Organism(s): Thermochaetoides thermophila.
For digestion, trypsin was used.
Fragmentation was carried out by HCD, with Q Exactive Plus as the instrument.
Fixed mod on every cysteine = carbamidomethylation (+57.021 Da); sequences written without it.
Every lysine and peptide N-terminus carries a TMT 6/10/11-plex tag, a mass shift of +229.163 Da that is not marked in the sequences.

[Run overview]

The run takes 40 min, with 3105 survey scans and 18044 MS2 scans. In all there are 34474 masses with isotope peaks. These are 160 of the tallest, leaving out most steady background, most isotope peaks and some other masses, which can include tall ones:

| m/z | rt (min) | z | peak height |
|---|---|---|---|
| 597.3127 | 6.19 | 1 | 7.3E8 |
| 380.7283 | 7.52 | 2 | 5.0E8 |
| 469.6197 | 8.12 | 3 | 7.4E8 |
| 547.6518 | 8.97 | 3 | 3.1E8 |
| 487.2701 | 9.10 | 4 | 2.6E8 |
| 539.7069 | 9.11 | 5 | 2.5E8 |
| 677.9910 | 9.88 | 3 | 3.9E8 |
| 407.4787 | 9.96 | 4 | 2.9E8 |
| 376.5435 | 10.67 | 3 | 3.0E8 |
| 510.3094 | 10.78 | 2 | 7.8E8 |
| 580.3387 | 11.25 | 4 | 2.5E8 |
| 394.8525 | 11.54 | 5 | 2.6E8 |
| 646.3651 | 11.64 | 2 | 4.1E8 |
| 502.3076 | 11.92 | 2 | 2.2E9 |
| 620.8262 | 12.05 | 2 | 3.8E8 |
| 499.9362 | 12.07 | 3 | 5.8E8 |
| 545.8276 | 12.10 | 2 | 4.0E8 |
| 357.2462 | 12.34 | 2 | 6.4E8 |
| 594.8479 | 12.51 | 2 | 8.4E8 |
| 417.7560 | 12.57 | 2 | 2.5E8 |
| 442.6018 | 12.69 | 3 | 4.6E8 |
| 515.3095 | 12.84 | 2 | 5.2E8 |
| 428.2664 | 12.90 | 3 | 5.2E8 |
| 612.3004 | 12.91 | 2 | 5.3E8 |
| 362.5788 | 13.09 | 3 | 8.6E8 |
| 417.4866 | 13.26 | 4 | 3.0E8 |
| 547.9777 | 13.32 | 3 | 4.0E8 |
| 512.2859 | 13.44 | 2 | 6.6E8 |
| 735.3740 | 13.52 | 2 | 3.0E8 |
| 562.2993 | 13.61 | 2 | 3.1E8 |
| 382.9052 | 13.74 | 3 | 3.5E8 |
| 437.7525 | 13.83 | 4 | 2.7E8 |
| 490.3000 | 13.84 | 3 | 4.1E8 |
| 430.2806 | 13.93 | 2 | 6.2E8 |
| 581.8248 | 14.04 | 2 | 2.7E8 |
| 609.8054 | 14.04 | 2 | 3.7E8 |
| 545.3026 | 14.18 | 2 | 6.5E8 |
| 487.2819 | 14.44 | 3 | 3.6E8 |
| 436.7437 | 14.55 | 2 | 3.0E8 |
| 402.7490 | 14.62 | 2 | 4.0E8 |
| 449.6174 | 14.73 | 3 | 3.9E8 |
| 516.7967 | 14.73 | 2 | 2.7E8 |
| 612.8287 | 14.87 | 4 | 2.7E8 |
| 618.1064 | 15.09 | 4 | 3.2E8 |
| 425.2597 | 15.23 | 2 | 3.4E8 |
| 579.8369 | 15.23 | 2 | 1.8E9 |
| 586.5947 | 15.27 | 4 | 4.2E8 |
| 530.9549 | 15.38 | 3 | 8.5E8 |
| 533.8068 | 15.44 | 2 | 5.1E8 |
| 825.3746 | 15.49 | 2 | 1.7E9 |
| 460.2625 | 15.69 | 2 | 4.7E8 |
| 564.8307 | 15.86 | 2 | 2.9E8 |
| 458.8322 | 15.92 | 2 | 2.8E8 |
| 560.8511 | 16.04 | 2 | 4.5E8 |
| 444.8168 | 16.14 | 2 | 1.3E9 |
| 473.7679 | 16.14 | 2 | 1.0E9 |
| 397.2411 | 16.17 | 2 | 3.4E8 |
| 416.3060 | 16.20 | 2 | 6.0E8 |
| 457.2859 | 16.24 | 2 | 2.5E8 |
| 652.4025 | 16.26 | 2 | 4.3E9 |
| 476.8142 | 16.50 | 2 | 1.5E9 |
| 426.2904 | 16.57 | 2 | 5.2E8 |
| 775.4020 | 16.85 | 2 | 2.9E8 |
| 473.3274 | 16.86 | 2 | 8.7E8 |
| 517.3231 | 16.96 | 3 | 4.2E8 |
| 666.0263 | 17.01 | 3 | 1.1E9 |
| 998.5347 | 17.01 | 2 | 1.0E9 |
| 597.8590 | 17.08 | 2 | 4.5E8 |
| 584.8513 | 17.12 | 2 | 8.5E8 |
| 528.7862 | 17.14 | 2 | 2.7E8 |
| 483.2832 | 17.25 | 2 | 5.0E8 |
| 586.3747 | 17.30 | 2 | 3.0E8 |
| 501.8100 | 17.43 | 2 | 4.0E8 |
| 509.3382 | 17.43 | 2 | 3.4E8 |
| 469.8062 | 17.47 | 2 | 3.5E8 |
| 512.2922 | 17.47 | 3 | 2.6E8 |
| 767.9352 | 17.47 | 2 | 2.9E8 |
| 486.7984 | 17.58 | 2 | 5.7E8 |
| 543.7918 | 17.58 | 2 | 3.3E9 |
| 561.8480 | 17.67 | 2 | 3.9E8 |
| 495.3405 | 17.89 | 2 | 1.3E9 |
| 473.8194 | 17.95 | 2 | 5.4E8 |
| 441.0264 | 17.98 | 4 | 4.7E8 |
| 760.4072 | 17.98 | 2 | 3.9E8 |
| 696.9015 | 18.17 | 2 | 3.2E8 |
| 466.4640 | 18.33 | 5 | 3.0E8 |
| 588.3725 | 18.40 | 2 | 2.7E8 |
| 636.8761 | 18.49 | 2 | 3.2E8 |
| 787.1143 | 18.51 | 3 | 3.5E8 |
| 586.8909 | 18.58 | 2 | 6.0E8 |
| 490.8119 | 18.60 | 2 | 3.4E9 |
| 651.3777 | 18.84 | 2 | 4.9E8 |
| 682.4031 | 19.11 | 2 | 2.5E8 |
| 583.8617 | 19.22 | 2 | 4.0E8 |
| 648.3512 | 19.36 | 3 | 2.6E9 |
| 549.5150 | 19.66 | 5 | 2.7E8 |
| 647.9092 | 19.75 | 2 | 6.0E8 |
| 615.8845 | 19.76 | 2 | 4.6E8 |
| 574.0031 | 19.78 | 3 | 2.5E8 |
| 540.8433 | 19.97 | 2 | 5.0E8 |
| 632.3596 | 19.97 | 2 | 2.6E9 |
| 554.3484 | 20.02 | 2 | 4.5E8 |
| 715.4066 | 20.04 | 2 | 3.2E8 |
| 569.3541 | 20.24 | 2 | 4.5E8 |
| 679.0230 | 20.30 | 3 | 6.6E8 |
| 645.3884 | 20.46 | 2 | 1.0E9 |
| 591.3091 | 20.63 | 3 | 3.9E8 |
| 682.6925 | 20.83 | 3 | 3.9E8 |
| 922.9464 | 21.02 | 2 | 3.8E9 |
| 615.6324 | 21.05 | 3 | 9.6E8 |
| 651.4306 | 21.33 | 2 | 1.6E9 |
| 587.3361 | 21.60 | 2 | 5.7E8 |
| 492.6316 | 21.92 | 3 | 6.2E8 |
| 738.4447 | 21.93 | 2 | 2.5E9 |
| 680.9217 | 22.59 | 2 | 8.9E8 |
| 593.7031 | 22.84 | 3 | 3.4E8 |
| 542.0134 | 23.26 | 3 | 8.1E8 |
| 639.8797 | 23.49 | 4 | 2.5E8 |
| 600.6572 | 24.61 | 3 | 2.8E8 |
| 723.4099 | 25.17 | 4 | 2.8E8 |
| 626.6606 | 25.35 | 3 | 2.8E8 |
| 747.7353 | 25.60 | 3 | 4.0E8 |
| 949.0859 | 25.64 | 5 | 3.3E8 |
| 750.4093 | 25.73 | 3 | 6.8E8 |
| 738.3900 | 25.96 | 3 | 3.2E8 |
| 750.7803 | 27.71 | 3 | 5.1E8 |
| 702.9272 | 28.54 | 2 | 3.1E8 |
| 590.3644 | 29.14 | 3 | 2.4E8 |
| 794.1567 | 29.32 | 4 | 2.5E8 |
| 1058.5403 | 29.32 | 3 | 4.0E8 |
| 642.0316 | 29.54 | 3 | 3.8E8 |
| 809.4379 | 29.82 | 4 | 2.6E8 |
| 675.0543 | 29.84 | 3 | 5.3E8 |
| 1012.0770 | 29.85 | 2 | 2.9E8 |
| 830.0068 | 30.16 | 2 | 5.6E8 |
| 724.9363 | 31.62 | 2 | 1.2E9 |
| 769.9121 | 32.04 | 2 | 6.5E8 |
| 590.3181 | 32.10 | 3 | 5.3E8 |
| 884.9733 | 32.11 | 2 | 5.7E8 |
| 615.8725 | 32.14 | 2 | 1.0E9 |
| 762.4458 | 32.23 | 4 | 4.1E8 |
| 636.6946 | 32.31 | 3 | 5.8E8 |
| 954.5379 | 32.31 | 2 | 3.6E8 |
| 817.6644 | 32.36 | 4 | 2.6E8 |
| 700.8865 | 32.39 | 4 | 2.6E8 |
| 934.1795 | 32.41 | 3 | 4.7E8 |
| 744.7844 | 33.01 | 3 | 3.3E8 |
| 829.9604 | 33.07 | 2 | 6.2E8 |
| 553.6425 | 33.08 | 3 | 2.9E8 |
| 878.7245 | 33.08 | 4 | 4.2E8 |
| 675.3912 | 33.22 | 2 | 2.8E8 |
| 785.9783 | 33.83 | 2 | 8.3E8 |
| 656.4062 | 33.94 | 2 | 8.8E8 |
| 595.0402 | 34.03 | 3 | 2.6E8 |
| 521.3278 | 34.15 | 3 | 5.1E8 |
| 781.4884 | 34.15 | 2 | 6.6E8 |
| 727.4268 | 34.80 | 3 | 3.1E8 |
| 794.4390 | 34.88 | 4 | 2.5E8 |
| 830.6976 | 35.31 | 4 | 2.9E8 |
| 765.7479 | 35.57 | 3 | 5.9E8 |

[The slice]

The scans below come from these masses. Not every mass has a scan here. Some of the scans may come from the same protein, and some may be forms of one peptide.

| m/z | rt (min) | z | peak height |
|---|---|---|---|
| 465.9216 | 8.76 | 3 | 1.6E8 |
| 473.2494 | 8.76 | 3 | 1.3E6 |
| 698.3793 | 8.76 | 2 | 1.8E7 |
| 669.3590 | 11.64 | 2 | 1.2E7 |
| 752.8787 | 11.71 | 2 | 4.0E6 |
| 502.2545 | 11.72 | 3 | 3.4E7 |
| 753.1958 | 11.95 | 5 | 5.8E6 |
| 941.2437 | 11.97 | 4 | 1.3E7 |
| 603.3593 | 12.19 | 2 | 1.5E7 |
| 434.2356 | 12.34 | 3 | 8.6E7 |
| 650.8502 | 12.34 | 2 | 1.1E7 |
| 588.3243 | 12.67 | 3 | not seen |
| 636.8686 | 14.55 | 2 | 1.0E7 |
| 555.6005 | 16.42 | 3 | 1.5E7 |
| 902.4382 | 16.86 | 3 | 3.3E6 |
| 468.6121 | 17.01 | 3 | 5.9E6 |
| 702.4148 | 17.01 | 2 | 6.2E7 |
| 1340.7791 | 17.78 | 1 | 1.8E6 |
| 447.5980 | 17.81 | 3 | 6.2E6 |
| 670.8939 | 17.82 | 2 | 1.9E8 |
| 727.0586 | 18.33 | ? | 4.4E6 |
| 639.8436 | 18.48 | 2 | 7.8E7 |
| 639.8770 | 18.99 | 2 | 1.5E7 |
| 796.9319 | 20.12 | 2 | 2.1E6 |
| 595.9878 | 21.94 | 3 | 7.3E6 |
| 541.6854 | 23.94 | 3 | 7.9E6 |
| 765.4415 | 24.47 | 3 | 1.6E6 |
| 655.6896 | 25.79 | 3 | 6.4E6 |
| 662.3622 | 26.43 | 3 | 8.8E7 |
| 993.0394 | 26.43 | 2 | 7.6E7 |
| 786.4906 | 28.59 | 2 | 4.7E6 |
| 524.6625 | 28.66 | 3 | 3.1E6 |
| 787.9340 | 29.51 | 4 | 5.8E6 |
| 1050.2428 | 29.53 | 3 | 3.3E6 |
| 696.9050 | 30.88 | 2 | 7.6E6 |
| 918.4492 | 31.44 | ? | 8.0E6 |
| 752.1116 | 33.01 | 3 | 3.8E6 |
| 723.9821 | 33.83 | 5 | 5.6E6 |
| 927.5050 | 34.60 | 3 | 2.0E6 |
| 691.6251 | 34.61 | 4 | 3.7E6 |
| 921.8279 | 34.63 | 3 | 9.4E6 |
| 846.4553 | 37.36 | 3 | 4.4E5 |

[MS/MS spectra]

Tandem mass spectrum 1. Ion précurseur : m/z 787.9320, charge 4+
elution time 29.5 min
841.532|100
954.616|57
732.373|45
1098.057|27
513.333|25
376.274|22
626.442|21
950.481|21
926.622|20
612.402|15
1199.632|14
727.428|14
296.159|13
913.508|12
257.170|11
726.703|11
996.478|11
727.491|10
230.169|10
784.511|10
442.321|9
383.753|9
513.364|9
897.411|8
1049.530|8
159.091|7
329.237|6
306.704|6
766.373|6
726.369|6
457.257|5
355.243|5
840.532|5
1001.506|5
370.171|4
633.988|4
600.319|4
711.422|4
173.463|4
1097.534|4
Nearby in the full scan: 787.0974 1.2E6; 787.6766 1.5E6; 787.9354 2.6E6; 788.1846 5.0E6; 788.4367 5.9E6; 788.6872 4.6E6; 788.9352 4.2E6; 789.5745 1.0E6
Best match: VLALTGGLPPTPSGQTMVTGQWDVHK
Chance of being right: 99%
Marked peaks: 841.532 is b7, 954.616 is b8, 732.373 is y18+++, 1098.057 is y18++, 513.333 is y2, 376.274 is y1, 626.442 is b4, 950.481 is y15++, 926.622 is a8, 612.402 is y3, 1199.632 is y8, 727.428 is y4, 296.159 is internal PPT, 913.508 is y5, 257.170 is y2++, 727.491 is b5, 230.169 is cleaved tag, 784.511 is b6, 442.321 is b2, 1049.530 is y17++, 159.091 is immonium W, 329.237 is b1, 306.704 is y3++, 457.257 is y5++, 370.171 is internal PSGQ, 633.988 is y15+++, 600.319 is y8++

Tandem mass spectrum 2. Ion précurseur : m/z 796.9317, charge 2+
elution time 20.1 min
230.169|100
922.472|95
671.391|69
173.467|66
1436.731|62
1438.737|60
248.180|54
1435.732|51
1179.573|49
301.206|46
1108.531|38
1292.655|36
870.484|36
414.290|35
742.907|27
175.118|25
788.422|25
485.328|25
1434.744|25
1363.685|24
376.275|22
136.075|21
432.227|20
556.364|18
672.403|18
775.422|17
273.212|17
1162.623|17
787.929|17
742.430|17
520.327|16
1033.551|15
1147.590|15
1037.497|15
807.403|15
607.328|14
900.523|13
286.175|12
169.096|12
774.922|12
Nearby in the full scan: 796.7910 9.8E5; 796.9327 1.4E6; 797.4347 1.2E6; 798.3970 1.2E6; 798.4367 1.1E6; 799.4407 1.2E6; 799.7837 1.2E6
Best match: ALAADAQYNLTGR
Chance of being right: 99%
Marked peaks: 230.169 is cleaved tag, 922.472 is y8, 671.391 is b5, 1179.573 is y11, 301.206 is b1, 1108.531 is y10, 1292.655 is y12, 870.484 is b7, 414.290 is b2, 175.118 is y1, 788.422 is parent-NH3++, 485.328 is b3, 136.075 is immonium Y, 556.364 is b4, 273.212 is a1, 787.929 is parent-H2O++, 742.430 is b6, 1033.551 is b8, 1147.590 is b9, 1037.497 is y9

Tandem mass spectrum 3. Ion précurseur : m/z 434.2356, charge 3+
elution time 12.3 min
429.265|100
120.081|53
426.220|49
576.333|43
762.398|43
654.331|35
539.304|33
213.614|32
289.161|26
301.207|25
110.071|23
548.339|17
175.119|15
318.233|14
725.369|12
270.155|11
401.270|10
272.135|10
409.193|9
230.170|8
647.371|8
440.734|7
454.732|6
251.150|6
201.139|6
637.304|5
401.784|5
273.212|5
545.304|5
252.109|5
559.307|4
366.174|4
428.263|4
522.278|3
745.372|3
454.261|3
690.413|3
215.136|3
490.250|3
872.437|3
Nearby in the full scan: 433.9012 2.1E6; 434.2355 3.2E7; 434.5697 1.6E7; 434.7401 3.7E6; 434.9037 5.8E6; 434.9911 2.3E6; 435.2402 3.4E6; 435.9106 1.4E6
Best match: AQFADLHNR
Chance of being right: 99%
Marked peaks: 429.265 is b2, 120.081 is immonium F, 426.220 is y3, 576.333 is b3, 762.398 is b5, 654.331 is y5, 539.304 is y4, 213.614 is y3++, 289.161 is y2, 301.207 is b1, 110.071 is immonium H, 548.339 is a3, 175.119 is y1, 725.369 is y6, 270.155 is y4++, 401.270 is a2, 272.135 is y2-NH3, 409.193 is y3-NH3, 230.170 is cleaved tag, 647.371 is b4, 251.150 is internal LH, 637.304 is y5-NH3, 273.212 is a1, 252.109 is internal HN, 559.307 is b3-NH3, 366.174 is internal DLH, 522.278 is y4-NH3, 745.372 is b5-NH3, 872.437 is y7

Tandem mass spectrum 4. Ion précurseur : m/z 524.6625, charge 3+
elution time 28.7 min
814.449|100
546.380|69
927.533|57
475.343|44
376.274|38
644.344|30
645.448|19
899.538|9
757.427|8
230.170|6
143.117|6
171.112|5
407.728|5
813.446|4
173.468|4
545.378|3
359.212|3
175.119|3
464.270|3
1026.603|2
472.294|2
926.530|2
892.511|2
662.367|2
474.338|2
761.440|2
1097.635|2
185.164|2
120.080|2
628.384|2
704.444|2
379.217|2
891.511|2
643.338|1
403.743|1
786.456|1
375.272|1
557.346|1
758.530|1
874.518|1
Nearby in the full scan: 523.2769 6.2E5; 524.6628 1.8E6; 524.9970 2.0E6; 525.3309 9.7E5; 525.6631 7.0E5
Best match: EIGDLGLVAVK
Chance of being right: 99%
Marked peaks: 814.449 is b6, 546.380 is y3, 927.533 is b7, 475.343 is y2, 376.274 is y1, 644.344 is b4, 645.448 is y4, 899.538 is a7, 757.427 is b5, 230.170 is cleaved tag, 143.117 is internal IG-CO, 171.112 is internal IG, 359.212 is b1, 1026.603 is b8, 472.294 is b2, 1097.635 is b9, 786.456 is a6, 758.530 is y5

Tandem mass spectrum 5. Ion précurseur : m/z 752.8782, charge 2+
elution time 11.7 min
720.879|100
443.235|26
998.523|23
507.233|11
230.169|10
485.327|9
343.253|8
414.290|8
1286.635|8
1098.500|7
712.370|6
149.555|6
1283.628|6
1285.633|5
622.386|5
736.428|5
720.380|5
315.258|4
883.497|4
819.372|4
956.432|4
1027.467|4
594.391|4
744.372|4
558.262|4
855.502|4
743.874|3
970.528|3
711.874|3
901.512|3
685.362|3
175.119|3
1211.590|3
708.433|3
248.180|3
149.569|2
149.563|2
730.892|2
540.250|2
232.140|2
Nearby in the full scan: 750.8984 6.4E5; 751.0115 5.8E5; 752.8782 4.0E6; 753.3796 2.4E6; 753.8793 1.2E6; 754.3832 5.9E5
Best match: LAAHNFN[Deamidated]GAM[Oxidation]GR
Chance of being right: 99%
Marked peaks: 720.879 is parent-CH4SO++, 443.235 is y5-CH4SO, 998.523 is b7, 507.233 is y5, 230.169 is cleaved tag, 485.327 is b3, 343.253 is b1, 414.290 is b2, 1098.500 is y11-CH4SO, 622.386 is b4, 736.428 is b5, 315.258 is a1, 883.497 is b6, 819.372 is y8-CH4SO, 956.432 is y9-CH4SO, 1027.467 is y10-CH4SO, 594.391 is a4, 744.372 is parent-NH3++, 558.262 is y6-CH4SO, 855.502 is a6, 743.874 is parent-H2O++, 970.528 is a7, 175.119 is y1, 708.433 is a5, 232.140 is y2

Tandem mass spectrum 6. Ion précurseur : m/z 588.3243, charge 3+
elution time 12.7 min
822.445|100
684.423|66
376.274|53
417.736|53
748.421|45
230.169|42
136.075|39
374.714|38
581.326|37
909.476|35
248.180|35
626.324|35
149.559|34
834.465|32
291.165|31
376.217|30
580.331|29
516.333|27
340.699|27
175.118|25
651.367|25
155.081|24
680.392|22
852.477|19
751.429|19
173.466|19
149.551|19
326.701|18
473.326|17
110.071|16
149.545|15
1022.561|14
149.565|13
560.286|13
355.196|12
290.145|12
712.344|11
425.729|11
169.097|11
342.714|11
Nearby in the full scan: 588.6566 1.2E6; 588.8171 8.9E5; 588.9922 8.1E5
Best match: VHDVATYPAGM[Oxidation]K
Chance of being right: 99%
Marked peaks: 684.423 is y5-CH4SO, 376.274 is y1, 417.736 is b6-H2O++, 748.421 is y5, 230.169 is cleaved tag, 136.075 is immonium Y, 374.714 is y5++, 581.326 is b3, 834.465 is b6-H2O, 291.165 is b3++, 376.217 is b5++, 580.331 is y3, 516.333 is y3-CH4SO, 340.699 is b4++, 651.367 is y4, 680.392 is b4, 852.477 is b6, 751.429 is b5, 110.071 is immonium H, 169.097 is internal PA, 342.714 is y5-CH4SO++

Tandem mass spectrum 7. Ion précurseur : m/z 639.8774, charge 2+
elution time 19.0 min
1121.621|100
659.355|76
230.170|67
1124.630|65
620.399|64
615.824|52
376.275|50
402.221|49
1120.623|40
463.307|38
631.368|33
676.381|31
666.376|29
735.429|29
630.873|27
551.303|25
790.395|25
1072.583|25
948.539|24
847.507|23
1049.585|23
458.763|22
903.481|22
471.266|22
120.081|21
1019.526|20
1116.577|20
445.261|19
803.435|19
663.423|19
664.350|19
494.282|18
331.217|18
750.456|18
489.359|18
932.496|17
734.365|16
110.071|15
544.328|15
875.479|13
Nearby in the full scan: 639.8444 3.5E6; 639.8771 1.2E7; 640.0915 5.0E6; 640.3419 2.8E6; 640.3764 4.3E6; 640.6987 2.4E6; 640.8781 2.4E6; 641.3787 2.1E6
Best match: TNVDMLK
Chance of being right: 99%
Marked peaks: 659.355 is b4, 230.170 is cleaved tag, 620.399 is y3, 376.275 is y1, 631.368 is parent-NH3++, 735.429 is y4, 630.873 is parent-H2O++, 790.395 is b5, 948.539 is y6, 903.481 is b6, 445.261 is b2, 331.217 is b1, 489.359 is y2, 544.328 is b3, 875.479 is a6

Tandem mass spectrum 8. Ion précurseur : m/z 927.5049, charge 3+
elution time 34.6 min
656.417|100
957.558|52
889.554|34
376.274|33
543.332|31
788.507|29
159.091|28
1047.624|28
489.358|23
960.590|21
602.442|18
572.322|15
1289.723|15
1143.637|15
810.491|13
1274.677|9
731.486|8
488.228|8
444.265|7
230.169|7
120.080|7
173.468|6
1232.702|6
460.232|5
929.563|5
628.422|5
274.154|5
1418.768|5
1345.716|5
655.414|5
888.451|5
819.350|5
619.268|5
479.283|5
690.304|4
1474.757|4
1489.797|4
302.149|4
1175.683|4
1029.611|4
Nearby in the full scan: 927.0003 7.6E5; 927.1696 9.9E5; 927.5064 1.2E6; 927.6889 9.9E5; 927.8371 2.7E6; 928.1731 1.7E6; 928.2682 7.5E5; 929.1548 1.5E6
Best match: DVVIPGFWM[Oxidation]AEGGQSATGELLK via the M+1 peak
Chance of being right: 90%
Marked peaks: 656.417 is b4, 957.558 is b7, 889.554 is y6, 376.274 is y1, 543.332 is b3, 788.507 is y5, 159.091 is immonium W, 1047.624 is y8, 489.358 is y2, 960.590 is y7, 602.442 is y3, 1289.723 is y11, 1143.637 is b8, 810.491 is b6, 731.486 is y4, 488.228 is internal PGFW, 444.265 is b2, 230.169 is cleaved tag, 120.080 is immonium F, 1232.702 is y10, 929.563 is a7, 628.422 is a4, 1418.768 is y12, 1489.797 is y13, 302.149 is internal PGF, 1175.683 is y9, 1029.611 is y8-H2O

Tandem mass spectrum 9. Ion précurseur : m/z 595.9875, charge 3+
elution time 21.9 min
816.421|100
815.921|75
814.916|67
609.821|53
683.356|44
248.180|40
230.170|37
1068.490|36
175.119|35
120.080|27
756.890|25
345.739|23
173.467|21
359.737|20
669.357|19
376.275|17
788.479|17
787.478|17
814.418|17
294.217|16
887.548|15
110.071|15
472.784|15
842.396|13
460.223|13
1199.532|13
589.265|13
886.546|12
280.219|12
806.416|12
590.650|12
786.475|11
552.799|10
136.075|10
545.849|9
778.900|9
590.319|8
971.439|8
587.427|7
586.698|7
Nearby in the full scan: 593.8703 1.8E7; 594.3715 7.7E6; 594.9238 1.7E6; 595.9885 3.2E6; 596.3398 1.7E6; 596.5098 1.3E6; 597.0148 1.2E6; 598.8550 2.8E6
Best match: KMPECNFFVR
Chance of being right: 99%
Marked peaks: 609.821 is b6++, 683.356 is b7++, 230.170 is cleaved tag, 1068.490 is y8, 175.119 is y1, 120.080 is immonium F, 756.890 is b8++, 359.737 is b2++, 294.217 is b1++, 472.784 is b4++, 842.396 is y6, 1199.532 is y9, 806.416 is b9++, 590.650 is parent-NH3+++ isotope, 552.799 is b5++, 590.319 is parent-NH3+++, 971.439 is y7, 587.427 is b1

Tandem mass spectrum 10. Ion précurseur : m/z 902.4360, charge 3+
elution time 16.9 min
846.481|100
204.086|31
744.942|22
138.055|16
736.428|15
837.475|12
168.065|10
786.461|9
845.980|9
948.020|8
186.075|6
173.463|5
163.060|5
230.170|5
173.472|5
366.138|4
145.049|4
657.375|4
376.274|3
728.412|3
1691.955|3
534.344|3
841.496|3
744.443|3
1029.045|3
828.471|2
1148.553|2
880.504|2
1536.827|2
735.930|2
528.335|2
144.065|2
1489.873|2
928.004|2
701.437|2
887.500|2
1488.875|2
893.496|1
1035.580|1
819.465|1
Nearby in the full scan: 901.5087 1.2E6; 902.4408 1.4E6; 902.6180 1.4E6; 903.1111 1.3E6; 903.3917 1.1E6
Best match: GLQEALN[Glycan:HexNAc2Hex5]GTK
Chance of being right: 90%
Marked peaks: 846.481 is Y1++, 204.086 is HexNAc oxonium, 744.942 is Y0++, 138.055 is HexNAc fragment oxonium, 168.065 is HexNAc-2H2O oxonium, 948.020 is Y2++, 186.075 is HexNAc-H2O oxonium, 230.170 is cleaved tag, 366.138 is HexHexNAc oxonium, 657.375 is b4, 376.274 is y1, 728.412 is b5, 1691.955 is Y1, 534.344 is y3, 841.496 is b6, 744.443 is y5-NH3, 1029.045 is Y3++, 528.335 is b3, 144.065 is HexNAc fragment oxonium, 1489.873 is Y0 isotope, 1488.875 is Y0

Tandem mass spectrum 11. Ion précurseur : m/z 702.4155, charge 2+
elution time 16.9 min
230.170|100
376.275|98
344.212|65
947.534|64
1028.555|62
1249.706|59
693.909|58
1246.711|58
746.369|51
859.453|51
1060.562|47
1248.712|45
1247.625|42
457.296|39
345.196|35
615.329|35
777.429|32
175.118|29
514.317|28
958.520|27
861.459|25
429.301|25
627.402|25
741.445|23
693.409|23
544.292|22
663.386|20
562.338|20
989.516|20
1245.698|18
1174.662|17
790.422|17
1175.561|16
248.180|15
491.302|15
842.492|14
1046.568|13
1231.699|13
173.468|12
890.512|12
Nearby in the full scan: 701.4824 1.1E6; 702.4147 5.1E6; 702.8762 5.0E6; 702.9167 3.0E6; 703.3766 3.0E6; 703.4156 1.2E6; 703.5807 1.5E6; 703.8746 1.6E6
Best match: NIGLNTADK
Chance of being right: 99%
Marked peaks: 230.170 is cleaved tag, 376.275 is y1, 344.212 is b1, 947.534 is y7, 1028.555 is b8, 457.296 is b2, 777.429 is y5, 514.317 is b3, 429.301 is a2, 627.402 is b4, 741.445 is b5, 693.409 is parent-H2O++, 663.386 is y4, 562.338 is y3, 491.302 is y2, 842.492 is b6, 890.512 is y6

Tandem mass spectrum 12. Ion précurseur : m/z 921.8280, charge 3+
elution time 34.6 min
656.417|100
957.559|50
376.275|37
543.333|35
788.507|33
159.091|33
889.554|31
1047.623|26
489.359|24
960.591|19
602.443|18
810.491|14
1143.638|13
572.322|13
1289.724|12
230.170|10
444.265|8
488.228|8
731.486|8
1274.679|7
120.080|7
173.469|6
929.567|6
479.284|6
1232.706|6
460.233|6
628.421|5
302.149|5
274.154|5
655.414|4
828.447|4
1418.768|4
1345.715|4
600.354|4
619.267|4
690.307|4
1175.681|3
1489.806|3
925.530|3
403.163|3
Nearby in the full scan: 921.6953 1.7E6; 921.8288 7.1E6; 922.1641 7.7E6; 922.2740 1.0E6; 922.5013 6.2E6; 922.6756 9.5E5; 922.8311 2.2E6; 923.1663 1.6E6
Best match: DVVIPGFWMAEGGQSATGELLK
Chance of being right: 99%
Marked peaks: 656.417 is b4, 957.559 is b7, 376.275 is y1, 543.333 is b3, 788.507 is y5, 159.091 is immonium W, 889.554 is y6, 1047.623 is y8, 489.359 is y2, 960.591 is y7, 602.443 is y3, 810.491 is b6, 1143.638 is b8, 1289.724 is y11, 230.170 is cleaved tag, 444.265 is b2, 488.228 is internal PGFW, 731.486 is y4, 1274.679 is b9, 120.080 is immonium F, 929.567 is a7, 1232.706 is y10, 628.421 is a4, 302.149 is internal PGF, 1418.768 is y12, 1345.715 is b10, 619.267 is internal PGFWM, 690.307 is internal PGFWMA, 1175.681 is y9, 1489.806 is y13

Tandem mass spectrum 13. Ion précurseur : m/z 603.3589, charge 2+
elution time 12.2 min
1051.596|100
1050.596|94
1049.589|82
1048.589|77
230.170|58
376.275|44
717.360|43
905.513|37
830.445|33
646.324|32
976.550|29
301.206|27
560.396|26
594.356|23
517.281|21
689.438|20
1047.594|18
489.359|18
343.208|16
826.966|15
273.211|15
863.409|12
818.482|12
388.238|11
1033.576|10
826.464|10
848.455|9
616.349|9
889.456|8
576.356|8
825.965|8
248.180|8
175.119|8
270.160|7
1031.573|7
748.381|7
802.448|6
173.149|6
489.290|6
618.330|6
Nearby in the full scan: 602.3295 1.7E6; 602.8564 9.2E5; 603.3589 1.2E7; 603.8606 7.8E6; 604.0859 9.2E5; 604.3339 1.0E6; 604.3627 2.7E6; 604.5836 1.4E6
Best match: ASEEAIK
Chance of being right: 99%
Marked peaks: 230.170 is cleaved tag, 376.275 is y1, 717.360 is b5, 905.513 is y6, 830.445 is b6, 646.324 is b4, 301.206 is b1, 560.396 is y3, 594.356 is parent-H2O++, 517.281 is b3, 689.438 is y4, 489.359 is y2, 273.211 is a1, 818.482 is y5, 388.238 is b2, 802.448 is a6, 489.290 is a3, 618.330 is a4

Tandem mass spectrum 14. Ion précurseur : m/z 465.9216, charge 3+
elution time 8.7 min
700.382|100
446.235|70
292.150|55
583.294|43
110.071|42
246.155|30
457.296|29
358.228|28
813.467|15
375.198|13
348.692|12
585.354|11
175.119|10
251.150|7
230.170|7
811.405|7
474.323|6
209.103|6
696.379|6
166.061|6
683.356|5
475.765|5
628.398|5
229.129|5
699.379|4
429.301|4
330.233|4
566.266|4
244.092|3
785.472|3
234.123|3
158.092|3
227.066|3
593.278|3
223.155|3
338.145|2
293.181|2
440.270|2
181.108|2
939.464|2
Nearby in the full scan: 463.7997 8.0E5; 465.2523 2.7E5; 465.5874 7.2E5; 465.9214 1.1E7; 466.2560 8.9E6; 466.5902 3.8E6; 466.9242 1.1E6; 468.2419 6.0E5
Best match: QVQDIHAEAR
Chance of being right: 99%
Marked peaks: 700.382 is b4, 446.235 is y4, 292.150 is y5++, 583.294 is y5, 110.071 is immonium H, 246.155 is y2, 457.296 is b2, 358.228 is b1, 813.467 is b5, 375.198 is y3, 348.692 is y6++, 585.354 is b3, 175.119 is y1, 251.150 is internal IH, 230.170 is cleaved tag, 811.405 is y7, 209.103 is internal HA, 696.379 is y6, 683.356 is b4-NH3, 475.765 is b6++, 229.129 is y2-NH3, 429.301 is a2, 330.233 is a1, 566.266 is y5-NH3, 244.092 is internal QD, 785.472 is a5, 158.092 is y1-NH3, 223.155 is internal IH-CO, 338.145 is internal HAE, 440.270 is b2-NH3, 181.108 is internal HA-CO, 939.464 is y8

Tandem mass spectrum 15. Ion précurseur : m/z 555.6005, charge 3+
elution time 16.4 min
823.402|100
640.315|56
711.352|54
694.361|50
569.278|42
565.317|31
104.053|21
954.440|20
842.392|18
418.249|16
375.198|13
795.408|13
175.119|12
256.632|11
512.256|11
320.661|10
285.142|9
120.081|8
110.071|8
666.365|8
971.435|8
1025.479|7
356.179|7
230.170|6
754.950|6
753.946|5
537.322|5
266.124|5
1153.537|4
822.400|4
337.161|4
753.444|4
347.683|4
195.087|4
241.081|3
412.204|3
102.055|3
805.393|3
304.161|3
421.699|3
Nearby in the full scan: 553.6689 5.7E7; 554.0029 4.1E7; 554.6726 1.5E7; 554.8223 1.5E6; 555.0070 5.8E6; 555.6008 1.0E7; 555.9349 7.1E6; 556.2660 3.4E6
Best match: STFEEMAAGHAER
Chance of being right: 99%
Marked peaks: 823.402 is b5, 640.315 is y6, 711.352 is y7, 694.361 is b4, 569.278 is y5, 565.317 is b3, 104.053 is immonium M, 954.440 is b6, 842.392 is y8, 418.249 is b2, 375.198 is y3, 795.408 is a5, 175.119 is y1, 256.632 is y4++, 512.256 is y4, 320.661 is y6++, 285.142 is y5++, 120.081 is immonium F, 110.071 is immonium H, 666.365 is a4, 971.435 is y9, 1025.479 is b7, 356.179 is y7++, 230.170 is cleaved tag, 537.322 is a3, 266.124 is internal AGH, 1153.537 is b9, 337.161 is internal AAGH, 195.087 is internal GH, 102.055 is immonium E, 805.393 is b5-H2O, 304.161 is y2, 421.699 is y8++

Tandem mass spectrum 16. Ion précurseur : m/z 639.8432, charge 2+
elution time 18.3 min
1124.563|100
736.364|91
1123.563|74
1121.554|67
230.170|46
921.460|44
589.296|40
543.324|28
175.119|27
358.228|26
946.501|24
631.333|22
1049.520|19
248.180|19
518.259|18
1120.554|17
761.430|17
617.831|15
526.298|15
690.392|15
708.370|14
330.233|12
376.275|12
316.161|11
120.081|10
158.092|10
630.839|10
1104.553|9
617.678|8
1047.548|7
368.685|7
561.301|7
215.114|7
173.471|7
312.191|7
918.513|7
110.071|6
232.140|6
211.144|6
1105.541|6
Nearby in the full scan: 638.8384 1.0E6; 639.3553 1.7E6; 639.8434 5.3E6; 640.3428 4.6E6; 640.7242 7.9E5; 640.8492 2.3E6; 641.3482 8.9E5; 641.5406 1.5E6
Best match: QCAFPLTGR
Chance of being right: 99%
Marked peaks: 736.364 is b4, 230.170 is cleaved tag, 921.460 is y8, 589.296 is b3, 543.324 is y5, 175.119 is y1, 358.228 is b1, 946.501 is b6, 631.333 is parent-NH3++, 518.259 is b2, 761.430 is y7, 526.298 is y5-NH3, 690.392 is y6, 708.370 is a4, 330.233 is a1, 316.161 is y3-NH3, 120.081 is immonium F, 158.092 is y1-NH3, 630.839 is parent-H2O++, 1047.548 is b7, 561.301 is a3, 215.114 is y2-NH3, 312.191 is internal PLT, 232.140 is y2, 211.144 is internal PL

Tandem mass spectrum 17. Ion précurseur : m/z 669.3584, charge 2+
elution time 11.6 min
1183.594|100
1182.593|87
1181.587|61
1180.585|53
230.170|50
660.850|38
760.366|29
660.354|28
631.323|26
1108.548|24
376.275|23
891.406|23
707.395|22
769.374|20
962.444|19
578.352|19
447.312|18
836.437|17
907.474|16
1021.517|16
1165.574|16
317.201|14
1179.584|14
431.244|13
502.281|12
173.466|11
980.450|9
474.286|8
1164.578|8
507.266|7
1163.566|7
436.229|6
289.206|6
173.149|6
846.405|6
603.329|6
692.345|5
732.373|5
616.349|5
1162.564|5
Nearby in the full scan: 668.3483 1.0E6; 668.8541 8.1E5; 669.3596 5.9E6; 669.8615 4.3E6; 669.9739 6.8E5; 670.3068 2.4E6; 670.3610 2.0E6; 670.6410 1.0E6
Best match: SNAEEMAK
Chance of being right: 99%
Marked peaks: 230.170 is cleaved tag, 660.850 is parent-NH3++, 760.366 is b5, 660.354 is parent-H2O++, 631.323 is b4, 376.275 is y1, 891.406 is b6, 707.395 is y4, 962.444 is b7, 578.352 is y3, 447.312 is y2, 836.437 is y5, 907.474 is y6, 1021.517 is y7, 317.201 is b1, 431.244 is b2, 502.281 is b3, 474.286 is a3, 289.206 is a1, 603.329 is a4, 732.373 is a5

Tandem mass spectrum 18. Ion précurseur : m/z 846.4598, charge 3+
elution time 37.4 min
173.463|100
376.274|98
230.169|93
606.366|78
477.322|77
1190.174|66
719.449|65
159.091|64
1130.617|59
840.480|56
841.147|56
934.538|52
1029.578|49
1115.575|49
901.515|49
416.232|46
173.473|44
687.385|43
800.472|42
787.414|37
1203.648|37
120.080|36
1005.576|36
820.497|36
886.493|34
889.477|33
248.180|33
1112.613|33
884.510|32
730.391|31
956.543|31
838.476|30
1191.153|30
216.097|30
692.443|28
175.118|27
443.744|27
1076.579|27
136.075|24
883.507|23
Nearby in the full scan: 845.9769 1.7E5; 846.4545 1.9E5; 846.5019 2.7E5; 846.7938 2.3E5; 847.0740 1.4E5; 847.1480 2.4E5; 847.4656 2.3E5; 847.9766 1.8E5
Best match: unknown

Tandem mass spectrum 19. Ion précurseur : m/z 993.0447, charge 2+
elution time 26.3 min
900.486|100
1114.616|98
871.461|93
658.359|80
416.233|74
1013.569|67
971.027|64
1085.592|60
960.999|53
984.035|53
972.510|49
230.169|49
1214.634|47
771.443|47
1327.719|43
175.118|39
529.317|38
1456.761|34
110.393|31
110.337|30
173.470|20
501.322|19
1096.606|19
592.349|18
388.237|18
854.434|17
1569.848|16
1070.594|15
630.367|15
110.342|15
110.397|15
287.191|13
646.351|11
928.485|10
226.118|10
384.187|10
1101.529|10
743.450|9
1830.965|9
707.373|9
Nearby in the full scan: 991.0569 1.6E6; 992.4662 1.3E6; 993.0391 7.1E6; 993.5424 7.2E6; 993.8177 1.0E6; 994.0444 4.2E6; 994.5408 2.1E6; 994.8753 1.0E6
Best match: GEIELELTPQGTLAER
Chance of being right: 90%
Marked peaks: 900.486 is b6, 1114.616 is b8, 871.461 is y8, 658.359 is b4, 416.233 is b2, 1013.569 is b7, 1085.592 is y10, 984.035 is parent-H2O++, 972.510 is y9, 230.169 is cleaved tag, 1214.634 is y11, 771.443 is b5, 1327.719 is y12, 175.118 is y1, 529.317 is b3, 1456.761 is y13, 501.322 is a3, 1096.606 is b8-H2O, 388.237 is a2, 854.434 is y8-NH3, 1569.848 is y14, 630.367 is a4, 287.191 is b1, 646.351 is y6, 226.118 is internal PQ, 384.187 is internal TPQG, 743.450 is a5

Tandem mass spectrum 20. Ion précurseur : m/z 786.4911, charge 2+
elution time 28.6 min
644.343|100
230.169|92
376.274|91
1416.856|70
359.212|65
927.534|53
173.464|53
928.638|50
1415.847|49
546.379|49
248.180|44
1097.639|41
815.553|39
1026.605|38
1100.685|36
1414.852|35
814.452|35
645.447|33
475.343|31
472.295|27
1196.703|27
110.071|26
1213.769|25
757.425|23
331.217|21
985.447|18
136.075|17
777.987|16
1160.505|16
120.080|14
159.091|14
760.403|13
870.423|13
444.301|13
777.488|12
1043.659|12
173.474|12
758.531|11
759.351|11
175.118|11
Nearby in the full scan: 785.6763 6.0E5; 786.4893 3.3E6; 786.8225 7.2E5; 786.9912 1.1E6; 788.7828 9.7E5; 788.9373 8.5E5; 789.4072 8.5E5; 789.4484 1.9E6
The same neutral mass as scan 4, at another charge and at about the same time. Recurring here: that scan's b7, b8, b9, y1, y2, y3, y4 and y5.
Best match: EIGDLGLVAVK
Chance of being right: 99%
Marked peaks: 644.343 is b4, 230.169 is cleaved tag, 376.274 is y1, 359.212 is b1, 927.534 is b7, 928.638 is y7, 546.379 is y3, 1097.639 is b9, 815.553 is y6, 1026.605 is b8, 1100.685 is y9, 814.452 is b6, 645.447 is y4, 475.343 is y2, 472.295 is b2, 1196.703 is b10, 1213.769 is y10, 757.425 is b5, 331.217 is a1, 777.987 is parent-H2O++ isotope, 444.301 is a2, 777.488 is parent-H2O++, 1043.659 is y8, 758.531 is y5

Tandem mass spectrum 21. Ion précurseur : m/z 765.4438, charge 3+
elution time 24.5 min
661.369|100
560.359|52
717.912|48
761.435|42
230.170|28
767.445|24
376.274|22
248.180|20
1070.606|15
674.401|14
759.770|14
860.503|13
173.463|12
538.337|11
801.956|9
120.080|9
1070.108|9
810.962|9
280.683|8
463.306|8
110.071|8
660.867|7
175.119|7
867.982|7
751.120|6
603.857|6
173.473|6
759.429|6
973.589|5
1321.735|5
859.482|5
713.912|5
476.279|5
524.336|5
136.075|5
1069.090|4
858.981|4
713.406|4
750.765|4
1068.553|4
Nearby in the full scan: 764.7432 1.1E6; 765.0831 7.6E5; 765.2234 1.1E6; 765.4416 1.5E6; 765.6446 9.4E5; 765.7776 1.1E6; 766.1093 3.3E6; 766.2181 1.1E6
Best match: VKGFGGAMDLVSNPSK
Chance of being right: 99%
Marked peaks: 661.369 is b9++, 560.359 is y3, 717.912 is b10++, 761.435 is y5, 230.170 is cleaved tag, 767.445 is b11++, 376.274 is y1, 1070.606 is y8-H2O, 674.401 is y4, 759.770 is parent-NH3+++, 860.503 is y6, 538.337 is b7++, 801.956 is b12-H2O++, 120.080 is immonium F, 810.962 is b12++, 280.683 is y3++, 463.306 is y2, 867.982 is b13++, 603.857 is b8++, 973.589 is y7, 1321.735 is b9, 859.482 is b13-H2O++ isotope, 858.981 is b13-H2O++

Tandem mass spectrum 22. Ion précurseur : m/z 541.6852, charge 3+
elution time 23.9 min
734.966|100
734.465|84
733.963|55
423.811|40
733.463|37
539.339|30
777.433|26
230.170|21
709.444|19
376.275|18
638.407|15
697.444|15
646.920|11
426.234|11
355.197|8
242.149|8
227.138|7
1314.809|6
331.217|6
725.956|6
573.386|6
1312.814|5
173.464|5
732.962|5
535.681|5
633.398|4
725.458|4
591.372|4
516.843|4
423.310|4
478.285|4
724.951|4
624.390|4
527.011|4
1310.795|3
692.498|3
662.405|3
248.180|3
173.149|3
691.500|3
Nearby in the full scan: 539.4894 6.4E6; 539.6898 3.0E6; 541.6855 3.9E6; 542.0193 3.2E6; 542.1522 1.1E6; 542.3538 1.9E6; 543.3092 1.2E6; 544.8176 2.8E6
Best match: TFLADIKK
Chance of being right: 99%
Marked peaks: 423.811 is y3++, 777.433 is b5, 230.170 is cleaved tag, 376.275 is y1, 638.407 is y7-NH3++, 646.920 is y7++, 331.217 is b1, 573.386 is y6++, 535.681 is parent-H2O+++, 591.372 is b3, 516.843 is y5++, 478.285 is b2, 624.390 is b7++, 662.405 is b4

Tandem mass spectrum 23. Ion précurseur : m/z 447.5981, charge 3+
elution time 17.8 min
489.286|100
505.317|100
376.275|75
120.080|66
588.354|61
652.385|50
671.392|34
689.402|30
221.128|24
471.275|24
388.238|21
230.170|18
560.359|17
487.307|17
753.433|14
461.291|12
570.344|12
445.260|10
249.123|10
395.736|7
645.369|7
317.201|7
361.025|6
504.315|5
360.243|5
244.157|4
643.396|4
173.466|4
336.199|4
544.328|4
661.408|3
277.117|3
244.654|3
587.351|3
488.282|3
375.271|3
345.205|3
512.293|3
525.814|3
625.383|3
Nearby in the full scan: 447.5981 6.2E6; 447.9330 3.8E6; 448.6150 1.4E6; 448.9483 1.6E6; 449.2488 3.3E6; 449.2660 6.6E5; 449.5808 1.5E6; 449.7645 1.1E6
Best match: SATVTFEK
Chance of being right: 99%
Marked peaks: 489.286 is b3, 505.317 is y2, 376.275 is y1, 120.080 is immonium F, 588.354 is b4, 652.385 is y3, 671.392 is b5-H2O, 689.402 is b5, 221.128 is internal TF-CO, 471.275 is b3-H2O, 388.238 is b2, 230.170 is cleaved tag, 560.359 is a4, 487.307 is y2-H2O, 753.433 is y4, 461.291 is a3, 570.344 is b4-H2O, 249.123 is internal TF, 317.201 is b1, 360.243 is a2, 244.157 is y2-H2O++, 661.408 is a5, 277.117 is internal FE

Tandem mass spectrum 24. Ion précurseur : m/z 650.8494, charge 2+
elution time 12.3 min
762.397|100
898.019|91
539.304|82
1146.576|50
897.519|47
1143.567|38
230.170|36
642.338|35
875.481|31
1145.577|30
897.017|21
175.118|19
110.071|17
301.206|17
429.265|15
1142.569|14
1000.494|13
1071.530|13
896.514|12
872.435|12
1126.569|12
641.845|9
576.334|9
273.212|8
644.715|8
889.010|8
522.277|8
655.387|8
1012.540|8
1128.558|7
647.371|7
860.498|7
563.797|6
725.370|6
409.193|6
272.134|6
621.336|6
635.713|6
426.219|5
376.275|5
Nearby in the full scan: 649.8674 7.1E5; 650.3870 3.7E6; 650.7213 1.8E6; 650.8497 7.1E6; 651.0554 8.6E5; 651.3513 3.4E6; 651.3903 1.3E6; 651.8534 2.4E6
Same neutral mass as scan 3, in a different charge state and at about the same time. Shared peaks include scan 3's b3, b4, b5, y1, y3, y4, y6 and y7.
Best match: AQFADLHNR
Chance of being right: 99%
Marked peaks: 762.397 is b5, 539.304 is y4, 230.170 is cleaved tag, 642.338 is parent-NH3++, 875.481 is b6, 175.118 is y1, 110.071 is immonium H, 301.206 is b1, 429.265 is b2, 1000.494 is y8, 872.435 is y7, 641.845 is parent-H2O++, 576.334 is b3, 273.212 is a1, 522.277 is y4-NH3, 1012.540 is b7, 647.371 is b4, 563.797 is b8++, 725.370 is y6, 409.193 is y3-NH3, 272.134 is y2-NH3, 426.219 is y3

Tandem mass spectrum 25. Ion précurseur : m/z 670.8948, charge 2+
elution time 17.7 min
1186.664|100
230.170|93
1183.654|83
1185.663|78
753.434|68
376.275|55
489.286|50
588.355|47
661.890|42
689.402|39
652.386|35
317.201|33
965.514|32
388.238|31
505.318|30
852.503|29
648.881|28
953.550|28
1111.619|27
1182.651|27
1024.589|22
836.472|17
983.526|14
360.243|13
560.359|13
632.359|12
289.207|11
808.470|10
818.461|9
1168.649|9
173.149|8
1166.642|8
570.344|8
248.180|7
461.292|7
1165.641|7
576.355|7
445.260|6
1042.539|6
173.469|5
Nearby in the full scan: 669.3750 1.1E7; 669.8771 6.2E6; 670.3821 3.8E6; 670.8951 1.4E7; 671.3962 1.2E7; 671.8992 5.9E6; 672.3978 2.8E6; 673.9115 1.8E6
Same neutral mass as scan 23, in a different charge state and at about the same time. Recurring here: scan 23's b2, b3, b4, b5, y1, y2, y3 and y4.
Best match: SATVTFEK
Chance of being right: 99%
Marked peaks: 230.170 is cleaved tag, 753.434 is y4, 376.275 is y1, 489.286 is b3, 588.355 is b4, 661.890 is parent-H2O++, 689.402 is b5, 652.386 is y3, 317.201 is b1, 965.514 is b7, 388.238 is b2, 505.318 is y2, 852.503 is y5, 953.550 is y6, 1024.589 is y7, 836.472 is b6, 360.243 is a2, 560.359 is a4, 289.207 is a1, 808.470 is a6, 818.461 is b6-H2O, 570.344 is b4-H2O, 461.292 is a3

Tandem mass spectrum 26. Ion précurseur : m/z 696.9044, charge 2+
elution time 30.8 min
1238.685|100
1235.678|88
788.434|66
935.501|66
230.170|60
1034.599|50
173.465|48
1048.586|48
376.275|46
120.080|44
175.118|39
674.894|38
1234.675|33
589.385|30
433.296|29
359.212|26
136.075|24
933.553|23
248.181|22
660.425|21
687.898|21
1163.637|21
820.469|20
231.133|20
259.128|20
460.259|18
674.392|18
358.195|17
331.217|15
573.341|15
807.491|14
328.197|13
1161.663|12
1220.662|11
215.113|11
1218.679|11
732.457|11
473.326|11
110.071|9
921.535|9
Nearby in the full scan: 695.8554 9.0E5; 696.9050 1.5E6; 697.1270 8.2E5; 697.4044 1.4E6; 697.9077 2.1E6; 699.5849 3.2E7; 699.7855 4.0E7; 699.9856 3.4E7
Best match: ETLTNFLIGR
Chance of being right: 99%
Marked peaks: 788.434 is b5, 935.501 is b6, 230.170 is cleaved tag, 1034.599 is y9, 1048.586 is b7, 120.080 is immonium F, 175.118 is y1, 359.212 is b1, 933.553 is y8, 687.898 is parent-H2O++, 820.469 is y7, 460.259 is b2, 674.392 is b4, 331.217 is a1, 573.341 is b3, 328.197 is y3-NH3, 1161.663 is b8, 215.113 is y2-NH3, 1218.679 is b9

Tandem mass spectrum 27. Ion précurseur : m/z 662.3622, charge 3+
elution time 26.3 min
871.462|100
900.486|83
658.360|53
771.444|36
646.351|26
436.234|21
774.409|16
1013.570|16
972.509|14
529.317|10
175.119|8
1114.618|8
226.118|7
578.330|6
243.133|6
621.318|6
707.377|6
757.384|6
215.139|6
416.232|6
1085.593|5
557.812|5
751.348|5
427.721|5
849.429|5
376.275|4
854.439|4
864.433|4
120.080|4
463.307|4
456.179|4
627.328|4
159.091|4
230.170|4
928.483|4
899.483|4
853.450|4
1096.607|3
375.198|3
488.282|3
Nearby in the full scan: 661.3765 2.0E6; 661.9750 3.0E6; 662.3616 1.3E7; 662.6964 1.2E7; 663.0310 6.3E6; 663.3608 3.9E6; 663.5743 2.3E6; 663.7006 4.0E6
Same neutral mass as scan 19, in a different charge state and at about the same time. Recurring here: scan 19's b6, b7, b8, y1, y6, y8, y9 and y10.
Best match: GEIELELTPQGTLAER
Chance of being right: 99%
Marked peaks: 871.462 is y8, 900.486 is b6, 658.360 is b4, 771.444 is b5, 646.351 is y6, 436.234 is y8++, 774.409 is y7, 1013.570 is b7, 972.509 is y9, 529.317 is b3, 175.119 is y1, 1114.618 is b8, 226.118 is internal PQ, 243.133 is internal EI, 757.384 is y7-NH3, 215.139 is internal LT, 416.232 is b2, 1085.593 is y10, 427.721 is y8-NH3++, 854.439 is y8-NH3, 230.170 is cleaved tag, 853.450 is y8-H2O, 1096.607 is b8-H2O, 375.198 is y3, 488.282 is y4

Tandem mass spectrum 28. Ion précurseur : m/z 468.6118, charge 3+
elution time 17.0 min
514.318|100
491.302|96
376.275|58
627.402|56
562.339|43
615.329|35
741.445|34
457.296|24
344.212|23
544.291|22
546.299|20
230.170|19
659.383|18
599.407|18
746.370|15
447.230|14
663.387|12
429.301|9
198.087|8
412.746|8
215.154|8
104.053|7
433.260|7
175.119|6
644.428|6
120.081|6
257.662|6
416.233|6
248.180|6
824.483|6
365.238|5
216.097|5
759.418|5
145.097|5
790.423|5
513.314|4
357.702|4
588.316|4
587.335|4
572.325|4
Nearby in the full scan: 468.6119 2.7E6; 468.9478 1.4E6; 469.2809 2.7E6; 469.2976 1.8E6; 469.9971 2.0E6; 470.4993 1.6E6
The same neutral mass as scan 11, in a different charge state and at about the same time. Shared peaks include that scan's b2, b3, b4, b5, y1, y2, y3 and y4.
Best match: NIGLNTADK
Chance of being right: 99%
Marked peaks: 514.318 is b3, 491.302 is y2, 376.275 is y1, 627.402 is b4, 562.339 is y3, 741.445 is b5, 457.296 is b2, 344.212 is b1, 230.170 is cleaved tag, 599.407 is a4, 663.387 is y4, 429.301 is a2, 198.087 is internal NT-H2O, 824.483 is b6-H2O, 216.097 is internal NT, 759.418 is y5-H2O

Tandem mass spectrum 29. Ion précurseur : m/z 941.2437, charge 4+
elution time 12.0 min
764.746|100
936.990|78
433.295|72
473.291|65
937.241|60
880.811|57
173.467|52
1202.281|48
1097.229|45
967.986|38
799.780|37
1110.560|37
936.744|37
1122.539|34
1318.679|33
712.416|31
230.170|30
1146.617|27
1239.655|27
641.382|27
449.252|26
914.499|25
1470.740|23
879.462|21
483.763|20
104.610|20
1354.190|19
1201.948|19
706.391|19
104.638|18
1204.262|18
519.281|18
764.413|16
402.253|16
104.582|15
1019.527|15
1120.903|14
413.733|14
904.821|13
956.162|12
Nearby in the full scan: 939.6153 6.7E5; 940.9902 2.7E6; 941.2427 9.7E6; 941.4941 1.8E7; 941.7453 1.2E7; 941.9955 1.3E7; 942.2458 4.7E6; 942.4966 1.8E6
Best match: TAAPAANASAASAADKPKDQDASEESADGK
Chance of being right: 90%
Marked peaks: 764.746 is y15+++, 936.990 is parent-NH3++++, 433.295 is y2, 473.291 is b3, 937.241 is parent-NH3++++ isotope, 880.811 is b21+++, 1097.229 is y27+++, 967.986 is y14++, 799.780 is b19+++, 1110.560 is b28+++, 936.744 is parent-H2O++++, 1122.539 is y9, 1318.679 is y19++, 712.416 is b6, 230.170 is cleaved tag, 1146.617 is y15++, 1239.655 is y17++, 641.382 is b5, 914.499 is b16++, 1470.740 is b15, 879.462 is y19+++, 1354.190 is y20++, 706.391 is y5, 402.253 is b2, 1019.527 is b25+++, 1120.903 is y28+++

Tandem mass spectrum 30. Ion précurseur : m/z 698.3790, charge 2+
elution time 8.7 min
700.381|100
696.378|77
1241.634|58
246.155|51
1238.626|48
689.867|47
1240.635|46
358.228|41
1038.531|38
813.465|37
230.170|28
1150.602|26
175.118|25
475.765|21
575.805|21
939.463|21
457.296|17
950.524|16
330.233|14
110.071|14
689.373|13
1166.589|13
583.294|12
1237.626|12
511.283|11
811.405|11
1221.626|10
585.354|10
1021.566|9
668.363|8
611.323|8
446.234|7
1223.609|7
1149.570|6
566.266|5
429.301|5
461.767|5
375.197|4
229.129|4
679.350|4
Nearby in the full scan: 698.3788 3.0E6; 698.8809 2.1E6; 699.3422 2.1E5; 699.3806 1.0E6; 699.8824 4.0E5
Same neutral mass as scan 14, at another charge and at about the same time. Recurring here: that scan's y1, y2, y3, y4, y5, y6, y7 and y8.
Best match: QVQDIHAEAR
Chance of being right: 99%
Marked peaks: 700.381 is b4, 696.378 is y6, 246.155 is y2, 689.867 is parent-NH3++, 358.228 is b1, 1038.531 is y9, 813.465 is b5, 230.170 is cleaved tag, 1150.602 is b8, 175.118 is y1, 475.765 is b6++, 575.805 is b8++, 939.463 is y8, 457.296 is b2, 950.524 is b6, 330.233 is a1, 110.071 is immonium H, 689.373 is parent-H2O++, 583.294 is y5, 511.283 is b7++, 811.405 is y7, 585.354 is b3, 1021.566 is b7, 611.323 is b9++, 446.234 is y4, 566.266 is y5-NH3, 429.301 is a2, 375.197 is y3, 229.129 is y2-NH3, 679.350 is y6-NH3

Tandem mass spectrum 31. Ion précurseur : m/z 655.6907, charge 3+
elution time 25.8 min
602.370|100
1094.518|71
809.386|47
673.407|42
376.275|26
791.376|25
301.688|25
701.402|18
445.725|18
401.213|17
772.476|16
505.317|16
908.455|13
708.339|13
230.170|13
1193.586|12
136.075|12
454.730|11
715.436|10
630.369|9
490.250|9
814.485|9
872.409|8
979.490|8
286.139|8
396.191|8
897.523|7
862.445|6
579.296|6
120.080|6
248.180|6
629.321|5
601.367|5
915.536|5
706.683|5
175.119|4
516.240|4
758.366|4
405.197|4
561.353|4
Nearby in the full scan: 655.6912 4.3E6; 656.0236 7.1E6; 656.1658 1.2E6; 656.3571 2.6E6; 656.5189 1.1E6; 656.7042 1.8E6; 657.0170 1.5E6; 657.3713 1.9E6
Best match: FSDETVADVVAPEK
Chance of being right: 99%
Marked peaks: 602.370 is y3, 1094.518 is b8, 809.386 is b5, 673.407 is y4, 376.275 is y1, 791.376 is b5-H2O, 301.688 is y3++, 772.476 is y5, 505.317 is y2, 908.455 is b6, 708.339 is b4, 230.170 is cleaved tag, 1193.586 is b9, 979.490 is b7, 286.139 is internal VAD, 579.296 is b3, 120.080 is immonium F

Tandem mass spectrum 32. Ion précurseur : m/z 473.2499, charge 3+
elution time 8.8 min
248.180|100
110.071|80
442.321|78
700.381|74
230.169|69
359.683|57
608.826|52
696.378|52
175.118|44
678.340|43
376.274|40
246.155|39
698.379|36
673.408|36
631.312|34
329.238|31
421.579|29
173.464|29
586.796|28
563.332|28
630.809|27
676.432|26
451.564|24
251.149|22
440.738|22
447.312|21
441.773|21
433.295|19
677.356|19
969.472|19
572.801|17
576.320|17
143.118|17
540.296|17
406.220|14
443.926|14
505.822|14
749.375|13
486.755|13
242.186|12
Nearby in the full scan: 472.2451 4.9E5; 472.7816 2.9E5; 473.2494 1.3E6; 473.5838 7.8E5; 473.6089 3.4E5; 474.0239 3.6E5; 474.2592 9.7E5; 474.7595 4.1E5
Best match: unassigned

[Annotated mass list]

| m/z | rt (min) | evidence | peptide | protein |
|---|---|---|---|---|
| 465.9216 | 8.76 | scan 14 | QVQDIHAEAR | RNA recognition motif-containing protein (G0S940) |
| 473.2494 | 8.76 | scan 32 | unknown | - |
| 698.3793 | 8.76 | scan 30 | QVQDIHAEAR | RNA recognition motif-containing protein (G0S940) |
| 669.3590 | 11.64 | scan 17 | SNAEEMAK | Heat shock protein 70-like protein (G0S1X9) |
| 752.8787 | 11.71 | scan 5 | LAAHNFN[Deamidated]GAM[Oxidation]GR | Succinyl-CoA:3-ketoacid-coenzyme A transferase (G0S2K1) |
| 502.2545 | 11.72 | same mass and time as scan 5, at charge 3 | LAAHNFN[Deamidated]GAM[Oxidation]GR | Succinyl-CoA:3-ketoacid-coenzyme A transferase (G0S2K1) |
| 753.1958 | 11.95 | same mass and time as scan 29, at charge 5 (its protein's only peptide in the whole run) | TAAPAANASAASAADKPKDQDASEESADGK | Uncharacterized protein (G0S3L0) (rests on one peptide) |
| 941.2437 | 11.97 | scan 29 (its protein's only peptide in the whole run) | TAAPAANASAASAADKPKDQDASEESADGK | Uncharacterized protein (G0S3L0) (rests on one peptide) |
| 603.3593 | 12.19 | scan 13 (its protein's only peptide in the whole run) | ASEEAIK | Large ribosomal subunit protein uL15/eL18 domain-containing protein (G0SFU6) (rests on one peptide) |
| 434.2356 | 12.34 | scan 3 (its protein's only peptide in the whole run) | AQFADLHNR | L-type lectin-like domain-containing protein (G0S5M0) (rests on one peptide) |
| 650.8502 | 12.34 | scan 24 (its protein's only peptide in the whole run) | AQFADLHNR | L-type lectin-like domain-containing protein (G0S5M0) (rests on one peptide) |
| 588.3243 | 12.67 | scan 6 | VHDVATYPAGM[Oxidation]K | Heat shock protein 70-like protein (G0S1X9) |
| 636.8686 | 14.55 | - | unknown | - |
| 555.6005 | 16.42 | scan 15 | STFEEMAAGHAER | Heat shock protein 70-like protein (G0S1X9) |
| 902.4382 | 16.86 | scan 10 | GLQEALN[Glycan:HexNAc2Hex5]GTK | Heat shock protein 70-like protein (G0S1X9) |
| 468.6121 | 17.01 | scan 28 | NIGLNTADK | RNA recognition motif-containing protein (G0S940) |
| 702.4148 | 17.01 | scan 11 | NIGLNTADK | RNA recognition motif-containing protein (G0S940) |
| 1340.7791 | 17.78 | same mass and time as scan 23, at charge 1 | SATVTFEK | RNA recognition motif-containing protein (G0S940) |
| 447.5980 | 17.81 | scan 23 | SATVTFEK | RNA recognition motif-containing protein (G0S940) |
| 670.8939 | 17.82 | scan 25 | SATVTFEK | RNA recognition motif-containing protein (G0S940) |
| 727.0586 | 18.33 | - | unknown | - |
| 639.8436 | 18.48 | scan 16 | QCAFPLTGR | Succinyl-CoA:3-ketoacid-coenzyme A transferase (G0S2K1) |
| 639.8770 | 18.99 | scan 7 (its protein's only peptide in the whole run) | TNVDMLK | poly(A)-specific ribonuclease (G0S680) (rests on one peptide) |
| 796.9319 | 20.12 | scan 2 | ALAADAQYNLTGR | RNA recognition motif-containing protein (G0S940) |
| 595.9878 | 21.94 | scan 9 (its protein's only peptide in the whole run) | KMPECNFFVR | mRNA 3'-end-processing protein (G0SD77) (rests on one peptide) |
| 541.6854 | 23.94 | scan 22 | TFLADIKK | Heat shock protein 70-like protein (G0S1X9) |
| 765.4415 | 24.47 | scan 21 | VKGFGGAMDLVSNPSK | Succinyl-CoA:3-ketoacid-coenzyme A transferase (G0S2K1) |
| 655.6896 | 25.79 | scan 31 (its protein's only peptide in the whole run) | FSDETVADVVAPEK | DUF895 domain membrane protein (G0S1X3) (rests on one peptide) |
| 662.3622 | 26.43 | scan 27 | GEIELELTPQGTLAER | Succinyl-CoA:3-ketoacid-coenzyme A transferase (G0S2K1) |
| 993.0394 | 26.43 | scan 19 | GEIELELTPQGTLAER | Succinyl-CoA:3-ketoacid-coenzyme A transferase (G0S2K1) |
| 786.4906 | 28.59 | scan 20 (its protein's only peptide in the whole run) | EIGDLGLVAVK | DNA ligase (G0SHF4) (rests on one peptide) |
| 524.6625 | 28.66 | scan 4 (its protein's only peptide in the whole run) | EIGDLGLVAVK | DNA ligase (G0SHF4) (rests on one peptide) |
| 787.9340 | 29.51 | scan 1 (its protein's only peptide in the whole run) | VLALTGGLPPTPSGQTMVTGQWDVHK | NADH-ubiquinone oxidoreductase-like protein (G0SEF0) (rests on one peptide) |
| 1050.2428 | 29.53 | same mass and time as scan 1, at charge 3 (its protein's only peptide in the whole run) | VLALTGGLPPTPSGQTMVTGQWDVHK | NADH-ubiquinone oxidoreductase-like protein (G0SEF0) (rests on one peptide) |
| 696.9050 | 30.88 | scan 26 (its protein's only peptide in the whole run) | ETLTNFLIGR | Putative transcriptional coactivator HFI1 protein (G0SED0) (rests on one peptide) |
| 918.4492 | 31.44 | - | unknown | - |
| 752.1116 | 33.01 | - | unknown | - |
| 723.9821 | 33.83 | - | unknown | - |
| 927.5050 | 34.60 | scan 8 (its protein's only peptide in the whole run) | DVVIPGFWM[Oxidation]AEGGQSATGELLK via the M+1 peak | Uncharacterized protein (G0S023) (rests on one peptide) |
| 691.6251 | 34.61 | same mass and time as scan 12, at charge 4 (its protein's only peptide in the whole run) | DVVIPGFWMAEGGQSATGELLK | Uncharacterized protein (G0S023) (rests on one peptide) |
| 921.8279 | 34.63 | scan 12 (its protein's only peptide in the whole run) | DVVIPGFWMAEGGQSATGELLK | Uncharacterized protein (G0S023) (rests on one peptide) |
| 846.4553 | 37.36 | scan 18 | unknown | - |

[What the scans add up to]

- Scans 2, 11, 14, 23, 25, 28 and 30: 4 peptides of RNA recognition motif-containing protein (CTHT_0044440, G0S940, Chaetomium thermophilum). These scans cover residues 9-17, 42-49, 158-170 and 204-213 of its 266 residues.
- Scans 5, 16, 19, 21 and 27: 4 peptides of Succinyl-CoA:3-ketoacid-coenzyme A transferase (CTHT_0017510, G0S2K1, Chaetomium thermophilum). These scans cover residues 129-144, 225-236, 426-441 and 462-470 of its 523 residues.
- Scans 6, 10, 15, 17 and 22: 5 peptides of Heat shock protein 70-like protein (CTHT_0015230, G0S1X9, Chaetomium thermophilum). These scans cover residues 167-174, 365-377, 457-468 and 787-804 of its 1037 residues.